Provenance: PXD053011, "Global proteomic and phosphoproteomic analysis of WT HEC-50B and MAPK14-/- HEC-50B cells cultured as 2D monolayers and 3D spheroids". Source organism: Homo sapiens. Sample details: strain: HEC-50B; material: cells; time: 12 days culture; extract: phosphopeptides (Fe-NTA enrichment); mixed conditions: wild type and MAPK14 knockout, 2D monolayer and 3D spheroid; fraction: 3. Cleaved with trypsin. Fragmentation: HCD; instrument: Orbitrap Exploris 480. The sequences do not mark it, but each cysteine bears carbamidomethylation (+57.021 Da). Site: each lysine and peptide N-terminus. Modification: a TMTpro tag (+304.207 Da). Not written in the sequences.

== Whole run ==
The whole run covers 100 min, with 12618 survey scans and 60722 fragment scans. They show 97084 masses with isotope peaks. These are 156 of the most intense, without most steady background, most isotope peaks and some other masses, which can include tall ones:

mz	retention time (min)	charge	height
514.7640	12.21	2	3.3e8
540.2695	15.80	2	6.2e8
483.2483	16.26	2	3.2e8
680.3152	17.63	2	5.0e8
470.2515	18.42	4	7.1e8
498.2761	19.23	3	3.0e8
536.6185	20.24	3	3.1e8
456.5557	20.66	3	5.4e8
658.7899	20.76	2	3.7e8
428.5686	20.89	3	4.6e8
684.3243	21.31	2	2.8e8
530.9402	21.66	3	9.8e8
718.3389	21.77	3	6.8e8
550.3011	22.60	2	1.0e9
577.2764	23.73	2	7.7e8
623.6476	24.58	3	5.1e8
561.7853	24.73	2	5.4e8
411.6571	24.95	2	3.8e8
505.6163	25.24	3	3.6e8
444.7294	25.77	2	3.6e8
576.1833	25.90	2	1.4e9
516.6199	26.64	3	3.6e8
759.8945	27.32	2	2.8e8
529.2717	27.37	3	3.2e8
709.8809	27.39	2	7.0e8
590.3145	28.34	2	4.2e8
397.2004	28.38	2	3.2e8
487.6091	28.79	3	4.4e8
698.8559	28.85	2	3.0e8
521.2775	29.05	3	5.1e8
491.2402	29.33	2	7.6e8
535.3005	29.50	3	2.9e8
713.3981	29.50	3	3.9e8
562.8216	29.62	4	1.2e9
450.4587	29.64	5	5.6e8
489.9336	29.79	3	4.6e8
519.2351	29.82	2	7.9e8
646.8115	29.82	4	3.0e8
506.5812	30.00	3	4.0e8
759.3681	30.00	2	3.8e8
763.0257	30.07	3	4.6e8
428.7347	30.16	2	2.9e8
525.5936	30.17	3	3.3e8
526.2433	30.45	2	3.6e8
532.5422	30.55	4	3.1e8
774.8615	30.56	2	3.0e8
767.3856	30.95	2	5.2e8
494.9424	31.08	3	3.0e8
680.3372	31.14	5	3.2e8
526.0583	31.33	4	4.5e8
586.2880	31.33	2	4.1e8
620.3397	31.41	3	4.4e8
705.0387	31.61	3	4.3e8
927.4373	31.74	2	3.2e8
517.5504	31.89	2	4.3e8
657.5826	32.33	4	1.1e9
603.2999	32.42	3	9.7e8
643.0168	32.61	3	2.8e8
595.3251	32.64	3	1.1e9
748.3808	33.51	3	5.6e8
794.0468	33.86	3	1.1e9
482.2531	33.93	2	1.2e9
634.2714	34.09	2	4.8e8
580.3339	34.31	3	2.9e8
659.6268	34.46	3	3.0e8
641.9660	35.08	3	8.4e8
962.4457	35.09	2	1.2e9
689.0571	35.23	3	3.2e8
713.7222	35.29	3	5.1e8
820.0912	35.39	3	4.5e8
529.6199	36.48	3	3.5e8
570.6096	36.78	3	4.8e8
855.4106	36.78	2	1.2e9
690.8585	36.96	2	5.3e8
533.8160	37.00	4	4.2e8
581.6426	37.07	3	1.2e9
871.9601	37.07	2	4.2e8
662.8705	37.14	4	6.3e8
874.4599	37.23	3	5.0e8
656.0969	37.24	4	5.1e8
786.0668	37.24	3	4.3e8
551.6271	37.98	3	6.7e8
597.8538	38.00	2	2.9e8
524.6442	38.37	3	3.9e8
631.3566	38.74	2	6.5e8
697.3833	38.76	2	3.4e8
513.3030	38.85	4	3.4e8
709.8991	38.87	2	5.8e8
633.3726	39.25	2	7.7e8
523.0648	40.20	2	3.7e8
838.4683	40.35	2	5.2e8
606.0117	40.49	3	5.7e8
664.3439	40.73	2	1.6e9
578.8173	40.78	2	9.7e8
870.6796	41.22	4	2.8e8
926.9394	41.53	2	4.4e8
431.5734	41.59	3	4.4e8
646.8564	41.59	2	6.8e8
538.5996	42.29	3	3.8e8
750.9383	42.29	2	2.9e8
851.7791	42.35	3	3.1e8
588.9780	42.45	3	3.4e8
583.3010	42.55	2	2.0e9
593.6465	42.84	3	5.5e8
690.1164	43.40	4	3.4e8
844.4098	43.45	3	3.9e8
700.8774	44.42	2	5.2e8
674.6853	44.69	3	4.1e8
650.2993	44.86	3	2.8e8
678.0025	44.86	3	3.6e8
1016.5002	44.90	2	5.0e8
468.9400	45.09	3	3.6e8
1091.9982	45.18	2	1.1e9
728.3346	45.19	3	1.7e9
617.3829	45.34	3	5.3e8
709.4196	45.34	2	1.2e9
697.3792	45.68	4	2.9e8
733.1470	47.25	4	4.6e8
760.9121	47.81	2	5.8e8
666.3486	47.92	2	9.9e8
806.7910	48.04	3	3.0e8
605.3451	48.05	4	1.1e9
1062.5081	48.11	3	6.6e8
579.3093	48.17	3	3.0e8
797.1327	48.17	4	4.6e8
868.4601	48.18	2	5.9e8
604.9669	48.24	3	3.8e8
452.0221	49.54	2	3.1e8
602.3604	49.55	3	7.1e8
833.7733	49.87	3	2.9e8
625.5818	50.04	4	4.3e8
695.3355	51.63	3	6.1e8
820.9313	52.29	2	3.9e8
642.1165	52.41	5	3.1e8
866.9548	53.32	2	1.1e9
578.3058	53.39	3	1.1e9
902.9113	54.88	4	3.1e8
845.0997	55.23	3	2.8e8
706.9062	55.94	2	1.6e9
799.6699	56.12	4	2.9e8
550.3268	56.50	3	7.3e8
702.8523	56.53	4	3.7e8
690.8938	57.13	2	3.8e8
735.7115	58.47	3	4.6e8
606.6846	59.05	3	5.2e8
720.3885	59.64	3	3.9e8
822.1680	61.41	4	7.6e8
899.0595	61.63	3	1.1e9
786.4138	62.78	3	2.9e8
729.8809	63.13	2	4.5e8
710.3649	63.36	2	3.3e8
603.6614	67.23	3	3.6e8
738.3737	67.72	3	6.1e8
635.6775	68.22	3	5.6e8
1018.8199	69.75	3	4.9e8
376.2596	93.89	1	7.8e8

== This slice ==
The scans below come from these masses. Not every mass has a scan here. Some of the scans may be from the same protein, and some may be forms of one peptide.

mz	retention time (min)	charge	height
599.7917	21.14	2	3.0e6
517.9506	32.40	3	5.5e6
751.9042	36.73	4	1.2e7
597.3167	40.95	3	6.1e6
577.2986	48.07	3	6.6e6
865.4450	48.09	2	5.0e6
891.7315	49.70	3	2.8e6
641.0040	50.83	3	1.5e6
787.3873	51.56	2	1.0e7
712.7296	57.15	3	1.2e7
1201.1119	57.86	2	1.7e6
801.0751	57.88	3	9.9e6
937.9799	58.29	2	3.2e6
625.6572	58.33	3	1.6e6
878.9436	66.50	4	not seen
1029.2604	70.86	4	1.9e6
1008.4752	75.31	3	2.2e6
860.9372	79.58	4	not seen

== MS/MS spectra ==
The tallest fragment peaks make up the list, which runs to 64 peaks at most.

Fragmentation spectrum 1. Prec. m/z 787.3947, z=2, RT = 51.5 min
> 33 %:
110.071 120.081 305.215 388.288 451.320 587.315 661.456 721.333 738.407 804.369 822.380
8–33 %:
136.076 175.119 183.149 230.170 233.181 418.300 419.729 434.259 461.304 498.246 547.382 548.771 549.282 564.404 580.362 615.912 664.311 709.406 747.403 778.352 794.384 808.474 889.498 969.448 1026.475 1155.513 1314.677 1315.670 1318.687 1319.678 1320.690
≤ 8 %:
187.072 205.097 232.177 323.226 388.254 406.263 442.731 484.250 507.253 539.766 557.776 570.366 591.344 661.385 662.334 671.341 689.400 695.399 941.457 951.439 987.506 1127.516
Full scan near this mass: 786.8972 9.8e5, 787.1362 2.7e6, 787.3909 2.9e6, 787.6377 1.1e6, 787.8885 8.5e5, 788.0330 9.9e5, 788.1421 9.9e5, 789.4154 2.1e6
Proposed peptides:
  LSS[Phospho]LSDPVSER: 0.40
  LS[Phospho]SLSDPVSER: 0.35
  LSSLS[Phospho]DPVSER: 0.10
What each peak is for the leading candidate: {"587.315": "y5", "305.215": "cleaved tag", "738.407": "parent-H3PO4++", "889.498": "b6-H3PO4", "175.119": "y1", "969.448": "b6-H2O", "418.300": "b1", "442.731": "y8-H2O++"}

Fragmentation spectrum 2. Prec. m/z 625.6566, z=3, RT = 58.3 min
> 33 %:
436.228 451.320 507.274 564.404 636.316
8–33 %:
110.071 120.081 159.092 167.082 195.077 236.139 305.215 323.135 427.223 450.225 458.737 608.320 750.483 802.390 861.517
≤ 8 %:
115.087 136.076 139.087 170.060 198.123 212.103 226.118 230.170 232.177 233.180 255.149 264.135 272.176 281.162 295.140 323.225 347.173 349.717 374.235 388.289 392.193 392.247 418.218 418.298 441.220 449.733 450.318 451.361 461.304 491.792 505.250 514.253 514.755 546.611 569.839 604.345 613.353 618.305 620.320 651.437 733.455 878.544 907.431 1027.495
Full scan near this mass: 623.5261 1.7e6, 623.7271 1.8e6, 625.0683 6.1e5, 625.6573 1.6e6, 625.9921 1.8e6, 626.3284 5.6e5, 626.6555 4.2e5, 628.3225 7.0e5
Proposed peptides:
  SDEPS[Phospho]PQWLK: 0.99
What each peak is: {"636.316": "b3", "451.320": "y1", "564.404": "y2", "507.274": "b2", "159.092": "Imm-W", "750.483": "y3", "608.320": "a3", "802.390": "b5-H3PO4", "305.215": "cleaved tag", "861.517": "y4-NH3", "1027.495": "b7-H3PO4", "226.118": "int PQ", "878.544": "y4", "392.247": "b1", "618.305": "b3-H2O", "198.123": "int PQ-CO", "733.455": "y3-NH3"}

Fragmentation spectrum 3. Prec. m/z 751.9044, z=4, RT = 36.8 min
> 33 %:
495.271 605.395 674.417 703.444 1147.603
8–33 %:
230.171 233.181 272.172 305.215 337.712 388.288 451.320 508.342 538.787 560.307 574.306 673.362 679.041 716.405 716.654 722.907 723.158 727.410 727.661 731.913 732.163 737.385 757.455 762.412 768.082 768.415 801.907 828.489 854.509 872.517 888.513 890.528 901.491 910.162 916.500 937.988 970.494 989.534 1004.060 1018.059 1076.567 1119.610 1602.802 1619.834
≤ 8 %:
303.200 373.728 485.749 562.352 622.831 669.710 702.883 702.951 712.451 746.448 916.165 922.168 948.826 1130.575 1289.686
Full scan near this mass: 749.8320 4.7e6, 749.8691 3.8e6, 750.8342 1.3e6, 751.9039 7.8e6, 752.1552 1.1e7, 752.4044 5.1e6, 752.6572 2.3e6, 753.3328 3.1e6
Proposed peptides:
  RVGEQDSAPTQEKPTS[Phospho]PGK: 0.99
What each peak is: {"605.395": "y3", "495.271": "b6++", "674.417": "y4-H3PO4", "1147.603": "b8", "679.041": "b13+++", "989.534": "b6", "574.306": "b8++", "305.215": "cleaved tag", "1119.610": "a8", "727.661": "parent-H3PO4++++ isotope", "1018.059": "b13++", "538.787": "b7++", "801.907": "b12++", "451.320": "y1", "1602.802": "b12", "727.410": "parent-H3PO4++++", "737.385": "b11++", "872.517": "y6-H3PO4", "508.342": "y2", "888.513": "int PTQEK", "337.712": "y4-H3PO4++", "673.362": "b10++", "1076.567": "b7", "970.494": "y6", "1130.575": "b8-NH3", "622.831": "b9++", "746.448": "b4", "373.728": "b4++", "562.352": "int EK", "303.200": "y3++", "485.749": "y6++"}

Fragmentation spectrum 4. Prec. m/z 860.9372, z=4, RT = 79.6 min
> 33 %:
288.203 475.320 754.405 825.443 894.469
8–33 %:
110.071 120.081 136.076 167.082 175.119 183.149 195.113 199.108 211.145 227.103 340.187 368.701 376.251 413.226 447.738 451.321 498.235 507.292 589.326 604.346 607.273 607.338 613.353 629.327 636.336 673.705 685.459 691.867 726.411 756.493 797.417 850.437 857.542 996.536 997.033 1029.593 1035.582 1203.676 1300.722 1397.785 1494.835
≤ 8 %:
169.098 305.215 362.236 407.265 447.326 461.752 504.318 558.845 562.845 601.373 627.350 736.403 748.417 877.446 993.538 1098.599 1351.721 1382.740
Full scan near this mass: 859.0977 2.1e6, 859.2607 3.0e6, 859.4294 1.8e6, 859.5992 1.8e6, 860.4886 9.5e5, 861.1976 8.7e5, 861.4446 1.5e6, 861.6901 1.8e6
Proposed peptides:
  ASGSFAPISQTPPSFS[Phospho]PPPPLVPPAPEDLR: 0.70
  ASGSFAPISQTPPS[Phospho]FSPPPPLVPPAPEDLR: 0.20
What each peak is for the leading candidate: {"825.443": "b6", "894.469": "y8", "754.405": "b5", "288.203": "y2", "607.338": "b4", "797.417": "y7", "120.081": "Imm-F", "447.738": "y8++", "183.149": "int PI-CO", "997.033": "y19-H3PO4++ isotope", "227.103": "int PE", "1035.582": "b8", "199.108": "int TP", "376.251": "b1", "629.327": "y5", "607.273": "int PPAPED", "211.145": "int PI", "195.113": "int PP", "175.119": "y1", "1203.676": "y11", "1397.785": "y13", "589.326": "b4-H2O", "726.411": "a5", "1300.722": "y12", "996.536": "y19-H3PO4++", "1494.835": "y14", "601.373": "int PPPPLV", "736.403": "b5-H2O", "993.538": "y9", "877.446": "y8-NH3", "305.215": "cleaved tag", "407.265": "int PPLV", "1351.721": "b11", "504.318": "int PPPLV", "169.098": "int AP"}

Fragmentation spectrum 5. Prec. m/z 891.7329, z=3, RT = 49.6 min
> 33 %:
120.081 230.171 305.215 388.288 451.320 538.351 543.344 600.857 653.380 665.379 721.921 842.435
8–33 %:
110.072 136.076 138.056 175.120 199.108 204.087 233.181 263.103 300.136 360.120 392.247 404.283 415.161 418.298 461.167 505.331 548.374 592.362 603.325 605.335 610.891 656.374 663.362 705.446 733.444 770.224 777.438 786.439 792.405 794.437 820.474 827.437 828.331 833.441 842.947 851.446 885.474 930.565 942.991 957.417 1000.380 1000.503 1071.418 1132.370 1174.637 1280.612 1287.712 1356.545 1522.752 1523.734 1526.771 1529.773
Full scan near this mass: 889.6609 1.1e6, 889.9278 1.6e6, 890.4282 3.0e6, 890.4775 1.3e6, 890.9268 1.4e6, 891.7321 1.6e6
Proposed peptides:
  LSSLS[Phospho]SQTEPTSAGDQYDCSR: 0.70
  LSSLSS[Phospho]QTEPTSAGDQYDCSR: 0.15
What each peak is for the leading candidate: {"305.215": "cleaved tag", "705.446": "b4", "1356.545": "y12", "592.362": "b3", "1000.380": "y8", "505.331": "b2", "175.120": "y1", "136.076": "Imm-Y", "828.331": "y6", "418.298": "b1", "1071.418": "y9"}

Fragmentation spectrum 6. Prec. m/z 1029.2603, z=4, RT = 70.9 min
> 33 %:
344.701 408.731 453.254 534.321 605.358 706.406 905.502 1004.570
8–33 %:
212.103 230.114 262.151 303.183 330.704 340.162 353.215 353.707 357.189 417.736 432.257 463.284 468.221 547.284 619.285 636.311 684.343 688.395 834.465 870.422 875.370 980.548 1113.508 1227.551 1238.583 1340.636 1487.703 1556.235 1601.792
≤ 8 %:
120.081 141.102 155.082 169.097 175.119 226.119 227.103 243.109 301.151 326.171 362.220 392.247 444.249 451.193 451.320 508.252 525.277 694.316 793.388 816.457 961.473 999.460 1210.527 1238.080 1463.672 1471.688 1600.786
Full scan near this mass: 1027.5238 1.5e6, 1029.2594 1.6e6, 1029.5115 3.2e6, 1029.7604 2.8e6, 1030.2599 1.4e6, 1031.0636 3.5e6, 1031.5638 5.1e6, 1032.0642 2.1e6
Proposed peptides:
  SAAATQAVPAPNQQPEVFCNQIFINNEWHDAVSR: 0.99
What each peak is: {"605.358": "b4", "534.321": "b3", "905.502": "b7", "1004.570": "b8", "706.406": "b5", "468.221": "int PNQQ", "834.465": "b6", "1227.551": "y10", "212.103": "int PN", "432.257": "y4", "688.395": "b5-H2O", "1487.703": "y12", "340.162": "int PNQ", "870.422": "y7", "684.343": "y6", "463.284": "b2", "230.114": "int TQ", "636.311": "int PAPNQQ", "1340.636": "y11", "1238.583": "y20++ isotope", "547.284": "y5", "1113.508": "y9", "262.151": "y2", "1601.792": "y13 isotope", "120.081": "Imm-F", "141.102": "int PA-CO", "227.103": "int PE", "1600.786": "y13", "816.457": "b6-H2O", "169.097": "int PA", "999.460": "y8", "1238.080": "y20++", "508.252": "int PAPNQ", "392.247": "b1", "326.171": "int PEV", "175.119": "y1", "1210.527": "y10-NH3", "301.151": "int ATQ", "1471.688": "y24++", "694.316": "int PNQQPE", "226.119": "int QP", "243.109": "int NQ"}

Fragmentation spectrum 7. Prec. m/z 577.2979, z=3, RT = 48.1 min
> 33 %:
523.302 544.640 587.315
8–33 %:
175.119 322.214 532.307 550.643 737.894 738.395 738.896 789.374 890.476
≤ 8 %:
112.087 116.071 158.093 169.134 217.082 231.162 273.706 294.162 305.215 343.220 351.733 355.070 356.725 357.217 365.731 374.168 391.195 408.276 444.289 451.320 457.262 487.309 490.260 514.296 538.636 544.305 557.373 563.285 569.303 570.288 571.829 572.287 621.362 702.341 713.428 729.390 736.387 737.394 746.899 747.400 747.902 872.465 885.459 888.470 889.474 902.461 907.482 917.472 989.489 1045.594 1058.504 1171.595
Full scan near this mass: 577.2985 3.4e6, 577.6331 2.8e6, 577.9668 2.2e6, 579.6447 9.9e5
Proposed peptides:
  RLS[Phospho]SLSDPVSER: 0.99
What each peak is: {"587.315": "y5", "544.640": "parent-H3PO4+++", "523.302": "b7-H3PO4++", "175.119": "y1", "322.214": "b3-H3PO4++", "789.374": "y7", "231.162": "b1++", "374.168": "y3-NH3", "572.287": "b7++", "365.731": "b4-H3PO4++", "570.288": "y5-NH3", "989.489": "y9", "391.195": "y3", "569.303": "y5-H2O", "571.829": "b8-H3PO4++", "217.082": "int SE", "1058.504": "y10-H3PO4", "158.093": "y1-NH3", "702.341": "y6", "621.362": "b9-H3PO4++", "902.461": "y8", "1045.594": "b7-H3PO4", "294.162": "y5++", "490.260": "y4", "1171.595": "y11-H3PO4", "112.087": "Imm-R-NH3", "305.215": "cleaved tag", "563.285": "b7-H2O++", "557.373": "b2-NH3"}

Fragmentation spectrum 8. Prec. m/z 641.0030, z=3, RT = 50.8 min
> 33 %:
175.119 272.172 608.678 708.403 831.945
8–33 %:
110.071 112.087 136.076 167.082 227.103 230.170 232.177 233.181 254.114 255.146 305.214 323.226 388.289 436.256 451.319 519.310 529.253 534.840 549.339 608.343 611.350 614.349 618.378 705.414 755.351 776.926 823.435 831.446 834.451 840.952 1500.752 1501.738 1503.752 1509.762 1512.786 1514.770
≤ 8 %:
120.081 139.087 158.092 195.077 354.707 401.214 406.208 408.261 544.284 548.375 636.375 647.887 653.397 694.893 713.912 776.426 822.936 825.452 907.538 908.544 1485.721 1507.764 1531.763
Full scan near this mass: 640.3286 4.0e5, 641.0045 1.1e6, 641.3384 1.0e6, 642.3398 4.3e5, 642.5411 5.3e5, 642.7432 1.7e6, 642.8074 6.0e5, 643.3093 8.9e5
Proposed peptides:
  MLSKPEMGS[Phospho]PR: 0.95
What each peak is: {"272.172": "y2", "608.678": "parent-H3PO4+++ isotope", "175.119": "y1", "608.343": "parent-H3PO4+++", "305.214": "cleaved tag", "436.256": "b1", "755.351": "y7-H3PO4", "534.840": "b4++", "529.253": "y5-H3PO4", "549.339": "b2", "255.146": "y2-NH3", "112.087": "Imm-R-NH3", "408.261": "a1", "776.426": "b9-H3PO4++", "158.092": "y1-NH3", "647.887": "b6++", "636.375": "b3"}

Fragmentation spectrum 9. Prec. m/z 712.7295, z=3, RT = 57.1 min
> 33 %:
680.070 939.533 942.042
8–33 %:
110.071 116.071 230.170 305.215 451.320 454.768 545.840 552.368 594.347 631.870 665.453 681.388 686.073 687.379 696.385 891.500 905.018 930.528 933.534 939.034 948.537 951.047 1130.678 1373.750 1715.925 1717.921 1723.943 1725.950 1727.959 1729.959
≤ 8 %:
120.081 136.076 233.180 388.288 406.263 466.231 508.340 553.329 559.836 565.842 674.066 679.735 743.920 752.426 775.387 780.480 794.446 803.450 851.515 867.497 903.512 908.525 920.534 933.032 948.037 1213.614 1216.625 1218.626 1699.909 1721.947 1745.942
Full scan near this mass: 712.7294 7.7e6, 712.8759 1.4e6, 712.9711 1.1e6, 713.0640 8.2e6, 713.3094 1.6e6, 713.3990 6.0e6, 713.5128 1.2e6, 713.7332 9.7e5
Proposed peptides:
  TFQARPLS[Phospho]ADLTK: 0.99
What each peak is: {"680.070": "parent-H3PO4+++", "687.379": "b10-H3PO4++", "451.320": "y1", "665.453": "y3", "594.347": "b8-H3PO4++", "891.500": "b5-NH3", "552.368": "y2", "454.768": "b5++", "681.388": "b3", "1130.678": "y8-H3PO4", "305.215": "cleaved tag", "1373.750": "b10-H3PO4", "406.263": "b1", "920.534": "y6-H3PO4", "851.515": "y5", "120.081": "Imm-F", "553.329": "b2", "752.426": "b4", "780.480": "y4", "908.525": "b5", "559.836": "b7++", "565.842": "y8-H3PO4++", "743.920": "b11-H3PO4++", "794.446": "b12-H3PO4++"}

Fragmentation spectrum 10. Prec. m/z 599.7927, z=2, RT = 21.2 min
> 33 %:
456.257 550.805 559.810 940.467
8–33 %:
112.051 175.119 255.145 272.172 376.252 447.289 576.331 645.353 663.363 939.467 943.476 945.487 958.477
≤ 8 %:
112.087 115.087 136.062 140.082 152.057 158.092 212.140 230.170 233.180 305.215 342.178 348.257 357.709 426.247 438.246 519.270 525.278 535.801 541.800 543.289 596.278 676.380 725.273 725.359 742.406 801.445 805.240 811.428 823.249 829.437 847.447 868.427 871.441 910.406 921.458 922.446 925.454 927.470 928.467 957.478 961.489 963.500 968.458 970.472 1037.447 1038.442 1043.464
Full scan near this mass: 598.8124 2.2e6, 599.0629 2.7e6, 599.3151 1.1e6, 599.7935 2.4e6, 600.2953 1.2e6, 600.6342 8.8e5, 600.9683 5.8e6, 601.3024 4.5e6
Proposed peptides:
  AAES[Phospho]PSPR: 0.98
What each peak is: {"550.805": "parent-H3PO4++", "456.257": "y4", "645.353": "b4-H3PO4", "272.172": "y2", "255.145": "y2-NH3", "376.252": "b1", "447.289": "b2", "576.331": "b3", "175.119": "y1", "829.437": "b6-H3PO4", "525.278": "y5-H3PO4", "305.215": "cleaved tag", "438.246": "y4-H2O", "725.359": "y7-H3PO4", "158.092": "y1-NH3", "112.087": "Imm-R-NH3", "348.257": "a1", "742.406": "b5-H3PO4", "342.178": "y3-NH3"}

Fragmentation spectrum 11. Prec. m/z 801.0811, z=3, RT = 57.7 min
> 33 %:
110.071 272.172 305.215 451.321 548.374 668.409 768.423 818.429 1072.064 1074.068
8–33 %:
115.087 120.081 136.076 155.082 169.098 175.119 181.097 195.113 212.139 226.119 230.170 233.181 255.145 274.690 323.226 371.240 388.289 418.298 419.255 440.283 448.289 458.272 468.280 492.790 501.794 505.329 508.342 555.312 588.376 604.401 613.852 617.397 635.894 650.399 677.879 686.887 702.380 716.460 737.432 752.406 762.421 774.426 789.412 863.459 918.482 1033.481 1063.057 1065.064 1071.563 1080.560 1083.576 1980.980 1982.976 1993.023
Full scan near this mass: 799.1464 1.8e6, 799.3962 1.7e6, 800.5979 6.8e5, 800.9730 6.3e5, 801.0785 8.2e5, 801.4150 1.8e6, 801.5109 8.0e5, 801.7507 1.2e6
Proposed peptides:
  YSFSEDTKS[Phospho]PLSVPR: 0.99
What each peak is: {"668.409": "y6", "768.423": "parent-H3PO4+++", "272.172": "y2", "305.215": "cleaved tag", "818.429": "b9-H3PO4++", "1033.481": "b6", "635.894": "y9-H3PO4++", "458.272": "y4", "468.280": "b1", "120.081": "Imm-F", "371.240": "y3", "255.145": "y2-NH3", "175.119": "y1", "555.312": "b2", "737.432": "y7-H3PO4", "136.076": "Imm-Y", "702.380": "b3", "650.399": "y6-H2O", "440.283": "a1", "789.412": "b4"}

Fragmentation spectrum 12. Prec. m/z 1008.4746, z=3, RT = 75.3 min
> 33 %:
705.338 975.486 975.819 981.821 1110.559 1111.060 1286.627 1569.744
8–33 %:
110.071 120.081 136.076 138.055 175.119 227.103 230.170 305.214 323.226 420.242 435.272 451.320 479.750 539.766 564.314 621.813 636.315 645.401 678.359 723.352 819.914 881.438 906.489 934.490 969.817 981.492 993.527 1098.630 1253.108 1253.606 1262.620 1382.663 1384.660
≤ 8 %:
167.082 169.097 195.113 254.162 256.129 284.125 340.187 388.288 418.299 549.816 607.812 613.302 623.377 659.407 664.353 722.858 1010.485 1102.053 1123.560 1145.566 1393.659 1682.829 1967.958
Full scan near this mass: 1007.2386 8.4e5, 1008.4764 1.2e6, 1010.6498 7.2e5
Proposed peptides:
  DSES[Phospho]PRHFIPADYLESTEEFIR with an M+1 precursor: 0.99
What each peak is: {"975.819": "parent-H3PO4+++ isotope", "1111.060": "y18++ isotope", "705.338": "b4-H3PO4", "1110.559": "y18++", "1286.627": "y10", "975.486": "parent-H3PO4+++", "1569.744": "y13", "1253.606": "y21-H3PO4++ isotope", "110.071": "Imm-H", "175.119": "y1", "120.081": "Imm-F", "420.242": "b1", "881.438": "y7", "819.914": "b12-H3PO4++", "564.314": "y4", "305.214": "cleaved tag", "1253.108": "y21-H3PO4++", "678.359": "b9-H3PO4++", "435.272": "y3", "136.076": "Imm-Y", "479.750": "b6-H3PO4++", "621.813": "b8-H3PO4++", "636.315": "b3", "1102.053": "y18-NH3++", "1123.560": "y9", "1682.829": "y14", "254.162": "int PR", "169.097": "int PA", "1010.485": "y8", "284.125": "int PAD"}

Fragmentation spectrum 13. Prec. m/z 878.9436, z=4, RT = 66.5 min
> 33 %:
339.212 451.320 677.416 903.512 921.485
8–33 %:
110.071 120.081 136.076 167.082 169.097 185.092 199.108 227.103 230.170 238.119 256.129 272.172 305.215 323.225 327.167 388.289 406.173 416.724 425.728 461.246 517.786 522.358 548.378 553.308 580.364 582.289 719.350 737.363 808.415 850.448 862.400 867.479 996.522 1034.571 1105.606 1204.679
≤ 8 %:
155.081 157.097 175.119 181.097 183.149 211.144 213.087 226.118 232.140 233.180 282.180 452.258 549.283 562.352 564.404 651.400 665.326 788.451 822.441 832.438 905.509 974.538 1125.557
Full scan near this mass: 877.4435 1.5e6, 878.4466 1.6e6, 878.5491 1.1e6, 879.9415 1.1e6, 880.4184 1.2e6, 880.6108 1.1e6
Proposed peptides:
  EDSTLALAVGSES[Phospho]PLATPASPSAAPEPEK with an M+2 precursor: 0.40
  EDSTLALAVGSESPLATPAS[Phospho]PSAAPEPEK with an M+2 precursor: 0.20
  EDSTLALAVGSESPLAT[Phospho]PASPSAAPEPEK with an M+2 precursor: 0.15
  EDSTLALAVGS[Phospho]ESPLATPASPSAAPEPEK with an M+2 precursor: 0.10
What each peak is for the leading candidate: {"677.416": "y3", "451.320": "y1", "903.512": "y5", "921.485": "b6", "339.212": "y3++", "1105.606": "b8", "1034.571": "b7", "256.129": "int PAS", "227.103": "int PE", "737.363": "b4", "199.108": "int TP", "1204.679": "b9", "850.448": "b5", "580.364": "y2", "238.119": "int PAS-H2O", "167.082": "int SP-H2O", "305.215": "cleaved tag", "719.350": "b4-H2O", "327.167": "int PSAA", "169.097": "int PA", "185.092": "int SP", "452.258": "y5++", "562.352": "y2-H2O", "183.149": "int PL-CO", "549.283": "b2", "157.097": "int VG", "181.097": "int TP-H2O", "788.451": "y4-H2O", "832.438": "b5-H2O", "211.144": "int PL", "1125.557": "y19++", "282.180": "int PLA"}

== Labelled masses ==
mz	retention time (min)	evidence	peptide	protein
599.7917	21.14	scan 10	AAES[Phospho]PSPR	KIAA1671
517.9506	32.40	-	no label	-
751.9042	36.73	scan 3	RVGEQDSAPTQEKPTS[Phospho]PGK	SORBS1
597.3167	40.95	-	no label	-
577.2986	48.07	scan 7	RLS[Phospho]SLSDPVSER	SORBS1
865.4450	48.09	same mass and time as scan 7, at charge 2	RLS[Phospho]SLSDPVSER	SORBS1
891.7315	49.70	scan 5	LSSLS[Phospho]SQTEPTSAGDQYDCSR (site uncertain)	KIAA1671
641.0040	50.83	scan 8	MLSKPEMGS[Phospho]PR	KIAA1671
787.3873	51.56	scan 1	LSS[Phospho]LSDPVSER (site uncertain)	SORBS1
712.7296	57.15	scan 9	TFQARPLS[Phospho]ADLTK	KIAA1671
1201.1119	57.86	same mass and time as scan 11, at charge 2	YSFSEDTKS[Phospho]PLSVPR	SORBS1
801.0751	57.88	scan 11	YSFSEDTKS[Phospho]PLSVPR	SORBS1
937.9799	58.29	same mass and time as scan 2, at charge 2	SDEPS[Phospho]PQWLK	KIAA1671
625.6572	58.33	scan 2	SDEPS[Phospho]PQWLK	KIAA1671
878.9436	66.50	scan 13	EDSTLALAVGSES[Phospho]PLATPASPSAAPEPEK with an M+2 precursor (site uncertain)	KIAA1671
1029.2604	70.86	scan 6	SAAATQAVPAPNQQPEVFCNQIFINNEWHDAVSR	ALDH2
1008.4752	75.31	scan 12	DSES[Phospho]PRHFIPADYLESTEEFIR with an M+1 precursor	SORBS1
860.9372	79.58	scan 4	ASGSFAPISQTPPSFS[Phospho]PPPPLVPPAPEDLR (site uncertain)	SORBS1

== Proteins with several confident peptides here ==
- Scans 1, 3, 4, 7, 11 and 12: 6 peptides of Sorbin and SH3 domain-containing protein 1 (SORBS1, Q9BX66). These scans cover residues 227-256, 323-353, 464-478 and 710-731 of its 1292 residues.
- Scans 2, 5, 8, 9, 10 and 13: 6 peptides of Uncharacterized protein KIAA1671 (KIAA1671, Q9BY89). These scans cover residues 358-368, 399-406, 446-474, 501-513, 1572-1592 and 1782-1791 of its 1806 residues.